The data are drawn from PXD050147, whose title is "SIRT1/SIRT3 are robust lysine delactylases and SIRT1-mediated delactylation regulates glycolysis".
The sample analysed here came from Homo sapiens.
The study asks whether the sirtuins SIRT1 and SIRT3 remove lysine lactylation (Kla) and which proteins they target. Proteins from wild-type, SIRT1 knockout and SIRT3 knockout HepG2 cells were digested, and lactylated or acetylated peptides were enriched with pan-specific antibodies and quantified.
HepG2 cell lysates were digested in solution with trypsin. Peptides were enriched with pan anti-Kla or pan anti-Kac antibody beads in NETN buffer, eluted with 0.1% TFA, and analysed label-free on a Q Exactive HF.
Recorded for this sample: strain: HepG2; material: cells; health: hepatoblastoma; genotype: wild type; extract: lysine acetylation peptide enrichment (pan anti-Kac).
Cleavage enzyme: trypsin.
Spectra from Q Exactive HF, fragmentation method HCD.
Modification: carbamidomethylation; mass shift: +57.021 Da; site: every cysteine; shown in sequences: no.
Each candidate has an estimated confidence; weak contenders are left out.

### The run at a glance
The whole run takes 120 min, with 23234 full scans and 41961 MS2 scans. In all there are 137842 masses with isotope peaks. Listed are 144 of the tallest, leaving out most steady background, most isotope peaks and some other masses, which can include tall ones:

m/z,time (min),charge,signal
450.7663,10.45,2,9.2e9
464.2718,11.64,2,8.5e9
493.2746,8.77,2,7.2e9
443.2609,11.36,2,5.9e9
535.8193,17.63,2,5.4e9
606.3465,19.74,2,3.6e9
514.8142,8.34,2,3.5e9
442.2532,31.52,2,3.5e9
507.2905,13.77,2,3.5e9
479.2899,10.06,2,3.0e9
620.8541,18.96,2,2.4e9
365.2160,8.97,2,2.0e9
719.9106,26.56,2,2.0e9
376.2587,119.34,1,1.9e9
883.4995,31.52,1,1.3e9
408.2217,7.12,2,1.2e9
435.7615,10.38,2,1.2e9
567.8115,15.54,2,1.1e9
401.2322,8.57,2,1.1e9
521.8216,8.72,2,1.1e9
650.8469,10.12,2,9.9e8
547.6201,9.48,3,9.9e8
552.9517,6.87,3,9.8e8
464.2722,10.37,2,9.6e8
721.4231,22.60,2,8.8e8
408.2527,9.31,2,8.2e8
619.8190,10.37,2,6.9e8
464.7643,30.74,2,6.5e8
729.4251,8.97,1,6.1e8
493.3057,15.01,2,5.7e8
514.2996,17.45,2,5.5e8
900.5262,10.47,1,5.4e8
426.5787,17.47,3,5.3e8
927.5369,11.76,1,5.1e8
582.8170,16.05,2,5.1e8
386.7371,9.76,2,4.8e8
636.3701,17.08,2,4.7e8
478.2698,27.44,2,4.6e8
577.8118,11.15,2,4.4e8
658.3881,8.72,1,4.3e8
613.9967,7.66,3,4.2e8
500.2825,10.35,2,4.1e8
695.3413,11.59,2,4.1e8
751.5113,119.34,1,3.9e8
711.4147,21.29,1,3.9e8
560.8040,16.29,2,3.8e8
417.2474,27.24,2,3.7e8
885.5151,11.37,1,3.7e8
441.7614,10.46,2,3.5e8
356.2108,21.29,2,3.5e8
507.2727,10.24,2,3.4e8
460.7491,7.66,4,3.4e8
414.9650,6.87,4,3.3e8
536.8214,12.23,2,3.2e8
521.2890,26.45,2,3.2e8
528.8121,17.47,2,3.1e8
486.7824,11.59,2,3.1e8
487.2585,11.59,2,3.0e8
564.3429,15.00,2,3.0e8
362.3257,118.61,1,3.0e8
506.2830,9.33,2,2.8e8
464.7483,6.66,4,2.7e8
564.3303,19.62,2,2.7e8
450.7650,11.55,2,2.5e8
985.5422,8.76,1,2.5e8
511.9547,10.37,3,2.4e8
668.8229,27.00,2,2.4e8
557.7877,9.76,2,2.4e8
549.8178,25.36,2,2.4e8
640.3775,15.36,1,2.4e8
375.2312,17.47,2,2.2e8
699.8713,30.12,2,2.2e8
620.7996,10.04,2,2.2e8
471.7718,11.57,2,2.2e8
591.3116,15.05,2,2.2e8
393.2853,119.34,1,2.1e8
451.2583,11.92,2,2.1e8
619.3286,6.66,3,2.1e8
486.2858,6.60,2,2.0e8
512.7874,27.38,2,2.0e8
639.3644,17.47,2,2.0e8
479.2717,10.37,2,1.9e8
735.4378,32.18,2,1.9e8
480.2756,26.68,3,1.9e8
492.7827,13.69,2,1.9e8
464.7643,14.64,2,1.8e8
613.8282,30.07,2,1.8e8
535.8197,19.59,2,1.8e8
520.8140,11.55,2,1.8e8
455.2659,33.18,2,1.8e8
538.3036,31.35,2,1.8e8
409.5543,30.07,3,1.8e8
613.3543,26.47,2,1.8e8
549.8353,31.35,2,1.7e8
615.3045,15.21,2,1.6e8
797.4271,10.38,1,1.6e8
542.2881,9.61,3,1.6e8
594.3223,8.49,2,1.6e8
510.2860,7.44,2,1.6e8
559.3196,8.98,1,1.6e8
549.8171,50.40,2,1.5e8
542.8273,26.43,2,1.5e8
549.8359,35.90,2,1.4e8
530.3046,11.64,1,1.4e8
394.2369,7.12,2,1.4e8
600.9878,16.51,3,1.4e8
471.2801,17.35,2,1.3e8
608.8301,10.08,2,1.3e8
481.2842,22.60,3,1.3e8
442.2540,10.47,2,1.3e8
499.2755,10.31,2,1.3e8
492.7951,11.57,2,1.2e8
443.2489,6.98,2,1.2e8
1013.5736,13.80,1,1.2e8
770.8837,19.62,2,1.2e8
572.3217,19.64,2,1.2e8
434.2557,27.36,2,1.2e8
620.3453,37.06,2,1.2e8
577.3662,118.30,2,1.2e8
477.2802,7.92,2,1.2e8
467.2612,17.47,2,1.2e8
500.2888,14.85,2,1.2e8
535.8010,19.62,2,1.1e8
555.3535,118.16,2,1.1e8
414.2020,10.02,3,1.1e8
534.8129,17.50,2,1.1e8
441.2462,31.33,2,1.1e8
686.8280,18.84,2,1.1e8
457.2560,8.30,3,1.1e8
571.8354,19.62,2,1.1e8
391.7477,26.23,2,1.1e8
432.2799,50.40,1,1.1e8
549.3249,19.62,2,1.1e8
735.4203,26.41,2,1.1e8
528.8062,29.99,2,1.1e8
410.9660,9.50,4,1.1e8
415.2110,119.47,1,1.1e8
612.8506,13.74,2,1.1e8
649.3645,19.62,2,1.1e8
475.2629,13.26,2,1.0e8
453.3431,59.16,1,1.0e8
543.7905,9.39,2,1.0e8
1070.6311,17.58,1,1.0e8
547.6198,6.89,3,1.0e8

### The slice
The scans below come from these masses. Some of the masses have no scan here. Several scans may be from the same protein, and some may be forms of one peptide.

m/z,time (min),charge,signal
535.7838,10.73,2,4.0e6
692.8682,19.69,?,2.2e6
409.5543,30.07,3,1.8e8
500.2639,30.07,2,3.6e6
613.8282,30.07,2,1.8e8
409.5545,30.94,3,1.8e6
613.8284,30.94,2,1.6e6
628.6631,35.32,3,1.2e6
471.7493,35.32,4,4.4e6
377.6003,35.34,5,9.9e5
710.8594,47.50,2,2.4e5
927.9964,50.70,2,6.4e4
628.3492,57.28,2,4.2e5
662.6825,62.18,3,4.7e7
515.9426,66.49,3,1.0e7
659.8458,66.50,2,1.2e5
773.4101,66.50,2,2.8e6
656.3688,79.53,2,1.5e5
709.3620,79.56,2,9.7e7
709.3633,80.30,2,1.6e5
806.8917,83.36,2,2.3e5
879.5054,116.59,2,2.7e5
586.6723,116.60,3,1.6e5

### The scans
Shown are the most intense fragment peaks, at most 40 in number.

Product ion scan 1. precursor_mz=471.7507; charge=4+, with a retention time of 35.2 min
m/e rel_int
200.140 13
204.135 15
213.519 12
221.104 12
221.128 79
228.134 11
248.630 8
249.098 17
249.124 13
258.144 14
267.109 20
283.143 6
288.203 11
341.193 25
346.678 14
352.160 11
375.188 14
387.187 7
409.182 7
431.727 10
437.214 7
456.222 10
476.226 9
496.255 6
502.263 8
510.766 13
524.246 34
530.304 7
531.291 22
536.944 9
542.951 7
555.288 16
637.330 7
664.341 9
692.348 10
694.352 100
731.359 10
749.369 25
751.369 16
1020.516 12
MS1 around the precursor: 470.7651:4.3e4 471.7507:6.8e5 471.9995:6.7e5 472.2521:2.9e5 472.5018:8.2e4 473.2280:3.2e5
Candidate peptides: {"DK[+72.0211]PHVNVGTIGHVDHGK with an M+2 precursor": "fairly high, 90%"}
From: Elongation factor Tu, mitochondrial (TUFM, P49411)
Peak annotations:
| m/z | ion |
|---|---|
| 341.193 | y3 |
| 749.369 | y7 |
| 555.288 | y5 |
| 204.135 | y2 |
| 346.678 | y6(2+) |
| 375.188 | y7(2+) |
| 258.144 | internal VGT |
| 1020.516 | b9 |
| 352.160 | internal HVD |
| 692.348 | y6 |
| 431.727 | b7(2+) |
| 456.222 | y4 |
| 731.359 | y7-H2O |
| 664.341 | b12(2+) |
| 409.182 | internal GHVD |

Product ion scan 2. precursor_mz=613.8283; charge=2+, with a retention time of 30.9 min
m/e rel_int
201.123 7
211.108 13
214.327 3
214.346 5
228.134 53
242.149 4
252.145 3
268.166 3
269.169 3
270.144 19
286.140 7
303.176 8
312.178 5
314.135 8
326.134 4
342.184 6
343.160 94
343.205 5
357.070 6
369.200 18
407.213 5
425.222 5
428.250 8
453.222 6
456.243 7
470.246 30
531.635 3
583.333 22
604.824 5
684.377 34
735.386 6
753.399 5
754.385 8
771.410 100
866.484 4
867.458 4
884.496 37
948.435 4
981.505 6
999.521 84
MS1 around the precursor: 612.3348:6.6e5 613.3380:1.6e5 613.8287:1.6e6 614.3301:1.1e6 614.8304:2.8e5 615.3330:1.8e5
Candidate peptides: {"GK[+42.0106]DISTITGHR": "fairly high, 95%"}
From: Remodeling and spacing factor 1 (RSF1, Q96T23)
Peak annotations:
| m/z | ion |
|---|---|
| 771.410 | y7 |
| 343.160 | b3 |
| 999.521 | y9 |
| 228.134 | b2 |
| 884.496 | y8 |
| 684.377 | y6 |
| 470.246 | y4 |
| 583.333 | y5 |
| 369.200 | y3 |
| 211.108 | b2-NH3 |
| 754.385 | y7-NH3 |
| 428.250 | a4 |
| 201.123 | internal IS |
| 286.140 | internal K[+42.0106]D |
| 456.243 | b4 |
| 981.505 | y9-H2O |
| 453.222 | y4-NH3 |
| 312.178 | y2 |
| 604.824 | precursor-H2O(2+) |
| 753.399 | y7-H2O |
| 326.134 | b3-NH3 |
| 866.484 | y8-H2O |
| 867.458 | y8-NH3 |

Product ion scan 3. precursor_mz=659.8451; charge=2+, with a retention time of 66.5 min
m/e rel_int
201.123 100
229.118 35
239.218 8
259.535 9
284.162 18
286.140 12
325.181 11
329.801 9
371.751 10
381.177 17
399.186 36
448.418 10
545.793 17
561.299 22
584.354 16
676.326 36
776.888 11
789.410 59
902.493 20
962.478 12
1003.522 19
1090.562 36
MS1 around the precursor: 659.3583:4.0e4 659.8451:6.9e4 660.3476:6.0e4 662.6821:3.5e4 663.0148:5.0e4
Candidate peptides: {"DISTILDEERK": "high, 99%"}
From: Remodeling and spacing factor 1 (RSF1, Q96T23)
Peak annotations:
| m/z | ion |
|---|---|
| 201.123 | a2 |
| 789.410 | y6 |
| 1090.562 | y9 |
| 399.186 | b4-H2O |
| 676.326 | y5 |
| 229.118 | b2 |
| 561.299 | y4 |
| 902.493 | y7 |
| 545.793 | y9(2+) |

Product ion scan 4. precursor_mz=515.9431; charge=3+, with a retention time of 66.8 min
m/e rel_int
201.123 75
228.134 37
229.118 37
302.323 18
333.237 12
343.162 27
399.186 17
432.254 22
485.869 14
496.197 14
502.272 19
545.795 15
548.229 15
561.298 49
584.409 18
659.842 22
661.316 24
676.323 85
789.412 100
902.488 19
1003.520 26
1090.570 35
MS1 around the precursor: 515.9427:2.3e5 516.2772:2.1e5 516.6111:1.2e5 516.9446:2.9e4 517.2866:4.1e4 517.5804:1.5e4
Against scan 3, the neutral mass is about 227.13 Da heavier. Shared peaks include scan 3's y4, y5, y6, y7, y9 and y9(2+).
Candidate peptides: {"GK[+42.0106]DISTILDEERK": "high, 98%"}
From: Remodeling and spacing factor 1 (RSF1, Q96T23)
Peak annotations:
| m/z | ion |
|---|---|
| 789.412 | y6 |
| 676.323 | y5 |
| 201.123 | internal IS |
| 561.298 | y4 |
| 228.134 | b2 |
| 229.118 | internal DI |
| 1090.570 | y9 |
| 343.162 | b3 |
| 432.254 | y3 |
| 659.842 | y11(2+) |
| 502.272 | y8(2+) |
| 902.488 | y7 |
| 545.795 | y9(2+) |

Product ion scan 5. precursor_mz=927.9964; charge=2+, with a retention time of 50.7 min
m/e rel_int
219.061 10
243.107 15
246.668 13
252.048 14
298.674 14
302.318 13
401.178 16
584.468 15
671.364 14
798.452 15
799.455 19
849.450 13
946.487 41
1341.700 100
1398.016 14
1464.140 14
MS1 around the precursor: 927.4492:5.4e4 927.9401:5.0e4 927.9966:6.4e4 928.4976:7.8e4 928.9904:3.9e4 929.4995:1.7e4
Candidate peptides: {"GTQNIPAGK[+42.0106]PSLQTSSAR": "low, 60%"}
From: Transcriptional repressor p66-alpha (GATAD2A, Q86YP4), if the peptide is right
Peak annotations:
| m/z | ion |
|---|---|
| 1341.700 | y13 |
| 946.487 | y9 |
| 401.178 | b4 |
| 243.107 | internal QN |
| 671.364 | y13(2+) |
| 849.450 | y8 |

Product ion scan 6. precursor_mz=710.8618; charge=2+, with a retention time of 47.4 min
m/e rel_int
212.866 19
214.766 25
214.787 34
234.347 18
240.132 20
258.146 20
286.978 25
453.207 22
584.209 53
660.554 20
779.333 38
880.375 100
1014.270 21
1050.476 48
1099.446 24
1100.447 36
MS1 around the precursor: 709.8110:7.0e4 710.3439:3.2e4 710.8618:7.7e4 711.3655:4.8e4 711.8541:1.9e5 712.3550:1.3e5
Candidate peptides: {"ISGLK[+42.0106]TSMAEGER": "fairly high, 90%"}
From: DNA-directed RNA polymerases I and III subunit RPAC2 (POLR1D, P0DPB6)
Peak annotations:
| m/z | ion |
|---|---|
| 880.375 | y8 |
| 1050.476 | y9 |
| 779.333 | y7 |
| 240.132 | b3-H2O |
| 258.146 | b3 |

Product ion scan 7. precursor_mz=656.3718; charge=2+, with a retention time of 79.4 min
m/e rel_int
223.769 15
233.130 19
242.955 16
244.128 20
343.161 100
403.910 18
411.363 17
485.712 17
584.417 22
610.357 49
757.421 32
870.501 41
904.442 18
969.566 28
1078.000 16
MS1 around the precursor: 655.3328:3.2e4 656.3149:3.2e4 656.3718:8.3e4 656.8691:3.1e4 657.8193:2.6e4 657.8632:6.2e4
Candidate peptides: {"DGK[+42.0106]VIFPAPTPK": "fairly high, 90%"}
From: NAD(P) transhydrogenase, mitochondrial (NNT, Q13423)
Peak annotations:
| m/z | ion |
|---|---|
| 343.161 | b3 |
| 610.357 | y6 |
| 870.501 | y8 |
| 757.421 | y7 |
| 969.566 | y9 |

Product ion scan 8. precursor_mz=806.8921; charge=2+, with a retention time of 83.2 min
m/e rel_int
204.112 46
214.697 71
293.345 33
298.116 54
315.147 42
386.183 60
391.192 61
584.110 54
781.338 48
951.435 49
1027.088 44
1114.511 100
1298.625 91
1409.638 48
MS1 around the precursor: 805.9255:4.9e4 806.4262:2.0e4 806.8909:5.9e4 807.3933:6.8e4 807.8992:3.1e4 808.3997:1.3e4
Candidate peptides: {"WQAIYK[+42.0106]QFDTDR": "high, 99%"}
From: Calpain small subunit 1 (CAPNS1, P04632)
Peak annotations:
| m/z | ion |
|---|---|
| 1114.511 | y8 |
| 1298.625 | y10 |
| 391.192 | y3 |
| 386.183 | b3 |
| 298.116 | b2-NH3 |
| 951.435 | y7 |
| 781.338 | y6 |
| 315.147 | b2 |

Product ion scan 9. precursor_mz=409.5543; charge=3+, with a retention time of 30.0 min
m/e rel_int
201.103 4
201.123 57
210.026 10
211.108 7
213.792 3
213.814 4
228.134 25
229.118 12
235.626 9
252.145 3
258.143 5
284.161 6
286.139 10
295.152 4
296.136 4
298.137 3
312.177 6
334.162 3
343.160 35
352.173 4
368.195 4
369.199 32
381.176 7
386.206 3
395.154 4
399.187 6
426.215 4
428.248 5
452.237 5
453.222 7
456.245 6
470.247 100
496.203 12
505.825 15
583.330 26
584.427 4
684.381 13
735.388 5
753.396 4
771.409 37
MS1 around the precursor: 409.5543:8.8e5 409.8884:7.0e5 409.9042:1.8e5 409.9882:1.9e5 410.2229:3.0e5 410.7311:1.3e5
Same neutral mass as scan 2, at another charge. Shared peaks include that scan's b3, b4, y2, y3, y4, y5, y6 and y7.
Candidate peptides: {"GK[+42.0106]DISTITGHR": "fairly high, 95%"}
From: Remodeling and spacing factor 1 (RSF1, Q96T23)
Peak annotations:
| m/z | ion |
|---|---|
| 470.247 | y4 |
| 201.123 | internal IS |
| 771.409 | y7 |
| 343.160 | b3 |
| 369.199 | y3 |
| 583.330 | y5 |
| 228.134 | b2 |
| 684.381 | y6 |
| 229.118 | internal DI |
| 286.139 | internal K[+42.0106]D |
| 235.626 | y4(2+) |
| 211.108 | b2-NH3 |
| 453.222 | y4-NH3 |
| 312.177 | y2 |
| 456.245 | b4 |
| 428.248 | a4 |
| 452.237 | y4-H2O |
| 258.143 | internal K[+42.0106]D-CO |
| 296.136 | internal TGH |
| 352.173 | y3-NH3 |
| 295.152 | y2-NH3 |
| 753.396 | y7-H2O |
| 386.206 | y7(2+) |

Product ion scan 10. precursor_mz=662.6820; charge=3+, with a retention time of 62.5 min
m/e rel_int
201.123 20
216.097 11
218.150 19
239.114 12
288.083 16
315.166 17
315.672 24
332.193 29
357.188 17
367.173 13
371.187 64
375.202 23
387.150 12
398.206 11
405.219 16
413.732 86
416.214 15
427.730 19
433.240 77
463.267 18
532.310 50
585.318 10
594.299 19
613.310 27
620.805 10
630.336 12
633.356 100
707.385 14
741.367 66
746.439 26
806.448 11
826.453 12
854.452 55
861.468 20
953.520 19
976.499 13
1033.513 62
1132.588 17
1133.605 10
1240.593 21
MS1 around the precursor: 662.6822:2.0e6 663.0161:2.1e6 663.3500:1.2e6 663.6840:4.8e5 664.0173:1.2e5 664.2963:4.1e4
Candidate peptides: {"KGEETPVIVGSALCALEGR": "low, 40%"}
From: Elongation factor Tu, mitochondrial (TUFM, P49411), if the peptide is right
Peak annotations:
| m/z | ion |
|---|---|
| 741.367 | b7 |
| 371.187 | b7(2+) |
| 1033.513 | y10 |
| 854.452 | b8 |
| 953.520 | b9 |
| 427.730 | b8(2+) |
| 315.166 | b3 |
| 1132.588 | y11 |
| 976.499 | y9 |
| 826.453 | a8 |
| 216.097 | internal GSA |

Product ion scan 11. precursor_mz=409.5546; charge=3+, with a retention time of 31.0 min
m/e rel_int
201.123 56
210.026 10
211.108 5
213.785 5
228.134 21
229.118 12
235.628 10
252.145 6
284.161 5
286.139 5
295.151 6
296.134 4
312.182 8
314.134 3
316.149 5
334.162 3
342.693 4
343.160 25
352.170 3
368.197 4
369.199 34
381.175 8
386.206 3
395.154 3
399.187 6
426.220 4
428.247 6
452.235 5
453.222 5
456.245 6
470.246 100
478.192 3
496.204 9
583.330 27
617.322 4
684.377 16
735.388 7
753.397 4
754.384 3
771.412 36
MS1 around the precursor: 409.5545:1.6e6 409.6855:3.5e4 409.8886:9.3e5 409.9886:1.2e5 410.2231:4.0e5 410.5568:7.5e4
The same neutral mass as scan 2, at another charge and at about the same time. Shared peaks include that scan's b2, b3, b4, y3, y4, y5, y6 and y7.
Candidate peptides: {"GK[+42.0106]DISTITGHR": "high, 98%"}
From: Remodeling and spacing factor 1 (RSF1, Q96T23)
Peak annotations:
| m/z | ion |
|---|---|
| 470.246 | y4 |
| 201.123 | internal IS |
| 771.412 | y7 |
| 369.199 | y3 |
| 583.330 | y5 |
| 343.160 | b3 |
| 228.134 | b2 |
| 684.377 | y6 |
| 229.118 | internal DI |
| 235.628 | y4(2+) |
| 456.245 | b4 |
| 428.247 | a4 |
| 295.151 | y2-NH3 |
| 453.222 | y4-NH3 |
| 286.139 | internal K[+42.0106]D |
| 211.108 | b2-NH3 |
| 316.149 | internal DIS |
| 452.235 | y4-H2O |
| 753.397 | y7-H2O |
| 296.134 | internal TGH |
| 342.693 | y6(2+) |
| 352.170 | y3-NH3 |
| 754.384 | y7-NH3 |
| 386.206 | y7(2+) |

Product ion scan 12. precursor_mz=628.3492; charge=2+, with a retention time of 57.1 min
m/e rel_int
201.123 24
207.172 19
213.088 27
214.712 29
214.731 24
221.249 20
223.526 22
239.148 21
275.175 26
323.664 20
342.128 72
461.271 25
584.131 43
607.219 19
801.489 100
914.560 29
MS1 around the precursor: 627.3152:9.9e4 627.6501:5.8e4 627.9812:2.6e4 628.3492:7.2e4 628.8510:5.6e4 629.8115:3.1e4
Candidate peptides: {"DPELGLK[+42.0106]SVQK": "high, 99%"}
From: Elongation factor Tu, mitochondrial (TUFM, P49411)
Peak annotations:
| m/z | ion |
|---|---|
| 801.489 | y7 |
| 342.128 | b3 |
| 914.560 | y8 |
| 213.088 | b2 |
| 275.175 | y2 |
| 461.271 | y4 |

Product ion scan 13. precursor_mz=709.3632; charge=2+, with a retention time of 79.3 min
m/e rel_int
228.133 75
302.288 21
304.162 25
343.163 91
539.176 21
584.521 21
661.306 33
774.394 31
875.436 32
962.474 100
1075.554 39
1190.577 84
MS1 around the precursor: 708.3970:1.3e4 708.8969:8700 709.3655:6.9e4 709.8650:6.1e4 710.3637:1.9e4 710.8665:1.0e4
Relative to scan 4, this peptide measures about 128.10 Da lighter. Shared peaks include scan 4's b2 and b3. Moved by the same mass: that scan's y3 to 304.162 (y2 here), y6 to 661.306 (y5 here), y7 to 774.394 (y6 here), y9 to 962.474 (y8 here).
Candidate peptides: {"GK[+42.0106]DISTILDEER": "fairly high, 95%", "[+42.0106]-GKDISTILDEER": "very low, 5%"}
These differ only in where the modification sits.
From: Remodeling and spacing factor 1 (RSF1, Q96T23)
Peak annotations (best match):
| m/z | ion |
|---|---|
| 962.474 | y8 |
| 343.163 | b3 |
| 1190.577 | y10 |
| 228.133 | b2 |
| 1075.554 | y9 |
| 661.306 | y5 |
| 875.436 | y7 |
| 774.394 | y6 |
| 304.162 | y2 |

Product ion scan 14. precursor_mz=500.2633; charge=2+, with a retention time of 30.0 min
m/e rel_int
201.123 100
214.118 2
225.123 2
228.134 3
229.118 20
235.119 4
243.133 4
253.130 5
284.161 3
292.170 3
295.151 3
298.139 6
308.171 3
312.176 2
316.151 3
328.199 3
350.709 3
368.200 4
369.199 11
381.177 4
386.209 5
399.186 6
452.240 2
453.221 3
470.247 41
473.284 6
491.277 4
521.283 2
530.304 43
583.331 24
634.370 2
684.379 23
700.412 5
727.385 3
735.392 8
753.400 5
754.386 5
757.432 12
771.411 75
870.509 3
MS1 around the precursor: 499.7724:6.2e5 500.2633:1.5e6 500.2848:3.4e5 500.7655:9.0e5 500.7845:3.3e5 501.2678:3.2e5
Compared with scan 9, the neutral mass is about 227.13 Da lighter. Recurring here: that scan's y2, y3, y4, y5, y6, y7 and y7(2+). Shifted by that mass: scan 9's b4 to 229.118 (b2 here).
Candidate peptides: {"DISTITGHR": "high, 99%"}
From: Remodeling and spacing factor 1 (RSF1, Q96T23)
Peak annotations:
| m/z | ion |
|---|---|
| 201.123 | a2 |
| 771.411 | y7 |
| 470.247 | y4 |
| 583.331 | y5 |
| 684.379 | y6 |
| 229.118 | b2 |
| 369.199 | y3 |
| 298.139 | b3-H2O |
| 399.186 | b4-H2O |
| 386.209 | y7(2+) |
| 753.400 | y7-H2O |
| 754.386 | y7-NH3 |
| 292.170 | y5(2+) |
| 316.151 | b3 |
| 453.221 | y4-NH3 |
| 295.151 | y2-NH3 |
| 312.176 | y2 |
| 452.240 | y4-H2O |

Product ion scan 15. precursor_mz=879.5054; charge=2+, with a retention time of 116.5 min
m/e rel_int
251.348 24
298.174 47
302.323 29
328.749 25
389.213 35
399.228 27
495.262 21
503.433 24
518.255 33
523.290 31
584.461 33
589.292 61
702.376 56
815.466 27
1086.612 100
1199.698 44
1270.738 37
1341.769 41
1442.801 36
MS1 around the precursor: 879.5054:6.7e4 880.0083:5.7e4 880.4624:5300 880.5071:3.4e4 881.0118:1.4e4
Candidate peptides: {"TTLTAAITK[+42.0106]ILAEGGGAK": "high, 99%"}
From: Elongation factor Tu, mitochondrial (TUFM, P49411)
Peak annotations:
| m/z | ion |
|---|---|
| 1086.612 | y11 |
| 589.292 | y7 |
| 702.376 | y8 |
| 298.174 | b3-H2O |
| 1199.698 | y12 |
| 1341.769 | y14 |
| 1270.738 | y13 |
| 389.213 | y5 |
| 518.255 | y6 |
| 815.466 | y9 |

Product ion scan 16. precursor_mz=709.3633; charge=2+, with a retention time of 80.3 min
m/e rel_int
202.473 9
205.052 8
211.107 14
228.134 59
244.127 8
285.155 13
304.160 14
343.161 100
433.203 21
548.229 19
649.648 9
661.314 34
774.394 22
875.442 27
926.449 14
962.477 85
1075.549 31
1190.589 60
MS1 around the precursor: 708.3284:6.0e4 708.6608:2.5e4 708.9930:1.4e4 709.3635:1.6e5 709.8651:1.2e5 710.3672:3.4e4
Same precursor as scan 13. The peaks in common include scan 13's b3, y2, y5, y6, y7, y8, y9 and y10.
Candidate peptides: {"GK[+42.0106]DISTILDEER": "fairly high, 95%"}
From: Remodeling and spacing factor 1 (RSF1, Q96T23)
Peak annotations:
| m/z | ion |
|---|---|
| 343.161 | b3 |
| 962.477 | y8 |
| 1190.589 | y10 |
| 228.134 | b2 |
| 661.314 | y5 |
| 1075.549 | y9 |
| 875.442 | y7 |
| 774.394 | y6 |
| 433.203 | y3 |
| 548.229 | y4 |
| 211.107 | b2-NH3 |
| 304.160 | y2 |

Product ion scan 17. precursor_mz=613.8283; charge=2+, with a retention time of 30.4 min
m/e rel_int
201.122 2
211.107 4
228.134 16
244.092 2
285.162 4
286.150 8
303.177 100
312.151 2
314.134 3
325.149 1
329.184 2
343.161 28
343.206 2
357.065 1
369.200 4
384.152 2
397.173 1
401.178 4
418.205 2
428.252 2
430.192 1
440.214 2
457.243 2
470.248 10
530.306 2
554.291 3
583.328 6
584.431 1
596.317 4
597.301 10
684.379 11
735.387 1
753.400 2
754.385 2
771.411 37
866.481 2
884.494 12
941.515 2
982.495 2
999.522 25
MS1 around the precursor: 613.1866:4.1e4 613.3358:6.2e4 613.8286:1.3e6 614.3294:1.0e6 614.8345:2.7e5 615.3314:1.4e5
The same precursor as scan 2. Recurring here: that scan's b3, y3, y4, y5, y6, y7, y8 and y9.
Candidate peptides: {"GK[+42.0106]DISTITGHR": "high, 98%"}
From: Remodeling and spacing factor 1 (RSF1, Q96T23)
Peak annotations:
| m/z | ion |
|---|---|
| 771.411 | y7 |
| 343.161 | b3 |
| 999.522 | y9 |
| 228.134 | b2 |
| 884.494 | y8 |
| 684.379 | y6 |
| 470.248 | y4 |
| 583.328 | y5 |
| 369.200 | y3 |
| 211.107 | b2-NH3 |
| 753.400 | y7-H2O |
| 754.385 | y7-NH3 |
| 866.481 | y8-H2O |
| 201.122 | internal IS |
| 982.495 | y9-NH3 |
| 325.149 | b3-H2O |

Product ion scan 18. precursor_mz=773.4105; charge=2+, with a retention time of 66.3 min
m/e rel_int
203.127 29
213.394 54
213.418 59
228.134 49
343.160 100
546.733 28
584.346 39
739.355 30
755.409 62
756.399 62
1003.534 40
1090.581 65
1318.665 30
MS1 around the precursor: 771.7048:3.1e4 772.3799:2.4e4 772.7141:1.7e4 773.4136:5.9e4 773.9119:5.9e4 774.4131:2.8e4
Same neutral mass as scan 4, at another charge and at about the same time. Recurring here: that scan's b2, b3 and y9.
Candidate peptides: {"GK[+42.0106]DISTILDEERK": "fairly high, 90%"}
From: Remodeling and spacing factor 1 (RSF1, Q96T23)
Peak annotations:
| m/z | ion |
|---|---|
| 343.160 | b3 |
| 1090.581 | y9 |
| 228.134 | b2 |
| 1003.534 | y8 |
| 1318.665 | y11 |

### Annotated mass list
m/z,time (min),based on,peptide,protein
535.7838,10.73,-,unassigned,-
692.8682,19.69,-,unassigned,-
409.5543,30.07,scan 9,GK[+42.0106]DISTITGHR,RSF1
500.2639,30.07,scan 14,DISTITGHR,RSF1
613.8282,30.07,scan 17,GK[+42.0106]DISTITGHR,RSF1
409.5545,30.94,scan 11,GK[+42.0106]DISTITGHR,RSF1
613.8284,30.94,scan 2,GK[+42.0106]DISTITGHR,RSF1
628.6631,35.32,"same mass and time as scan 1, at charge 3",DK[+72.0211]PHVNVGTIGHVDHGK with an M+2 precursor,TUFM
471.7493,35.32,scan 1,DK[+72.0211]PHVNVGTIGHVDHGK with an M+2 precursor,TUFM
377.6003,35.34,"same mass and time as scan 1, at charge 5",DK[+72.0211]PHVNVGTIGHVDHGK with an M+2 precursor,TUFM
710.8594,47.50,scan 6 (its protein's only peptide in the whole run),ISGLK[+42.0106]TSMAEGER,POLR1D (rests on one peptide)
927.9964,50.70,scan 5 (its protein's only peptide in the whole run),GTQNIPAGK[+42.0106]PSLQTSSAR (uncertain),"GATAD2A, if the peptide is right (rests on one peptide)"
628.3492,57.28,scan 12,DPELGLK[+42.0106]SVQK,TUFM
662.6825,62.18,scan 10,KGEETPVIVGSALCALEGR (only a guess),"TUFM, if the peptide is right"
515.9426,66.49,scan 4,GK[+42.0106]DISTILDEERK,RSF1
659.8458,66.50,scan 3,DISTILDEERK,RSF1
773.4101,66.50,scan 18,GK[+42.0106]DISTILDEERK,RSF1
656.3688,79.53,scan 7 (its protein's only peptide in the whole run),DGK[+42.0106]VIFPAPTPK,NNT (rests on one peptide)
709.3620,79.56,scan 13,GK[+42.0106]DISTILDEER (site uncertain),RSF1
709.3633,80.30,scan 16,GK[+42.0106]DISTILDEER,RSF1
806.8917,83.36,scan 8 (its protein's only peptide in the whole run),WQAIYK[+42.0106]QFDTDR,CAPNS1 (rests on one peptide)
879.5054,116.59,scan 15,TTLTAAITK[+42.0106]ILAEGGGAK,TUFM
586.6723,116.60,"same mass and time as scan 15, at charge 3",TTLTAAITK[+42.0106]ILAEGGGAK,TUFM

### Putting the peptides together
- Scans 1, 12 and 15: 3 peptides of Elongation factor Tu, mitochondrial (TUFM, P49411). These scans cover residues 57-91 and 231-241 of its 455 residues. Scan 10 may belong here too.
- Scans 2, 3, 4, 9, 11, 13, 14, 16, 17 and 18: 5 peptides of Remodeling and spacing factor 1 (RSF1, Q96T23). These scans cover residues 1049-1072 of its 1441 residues.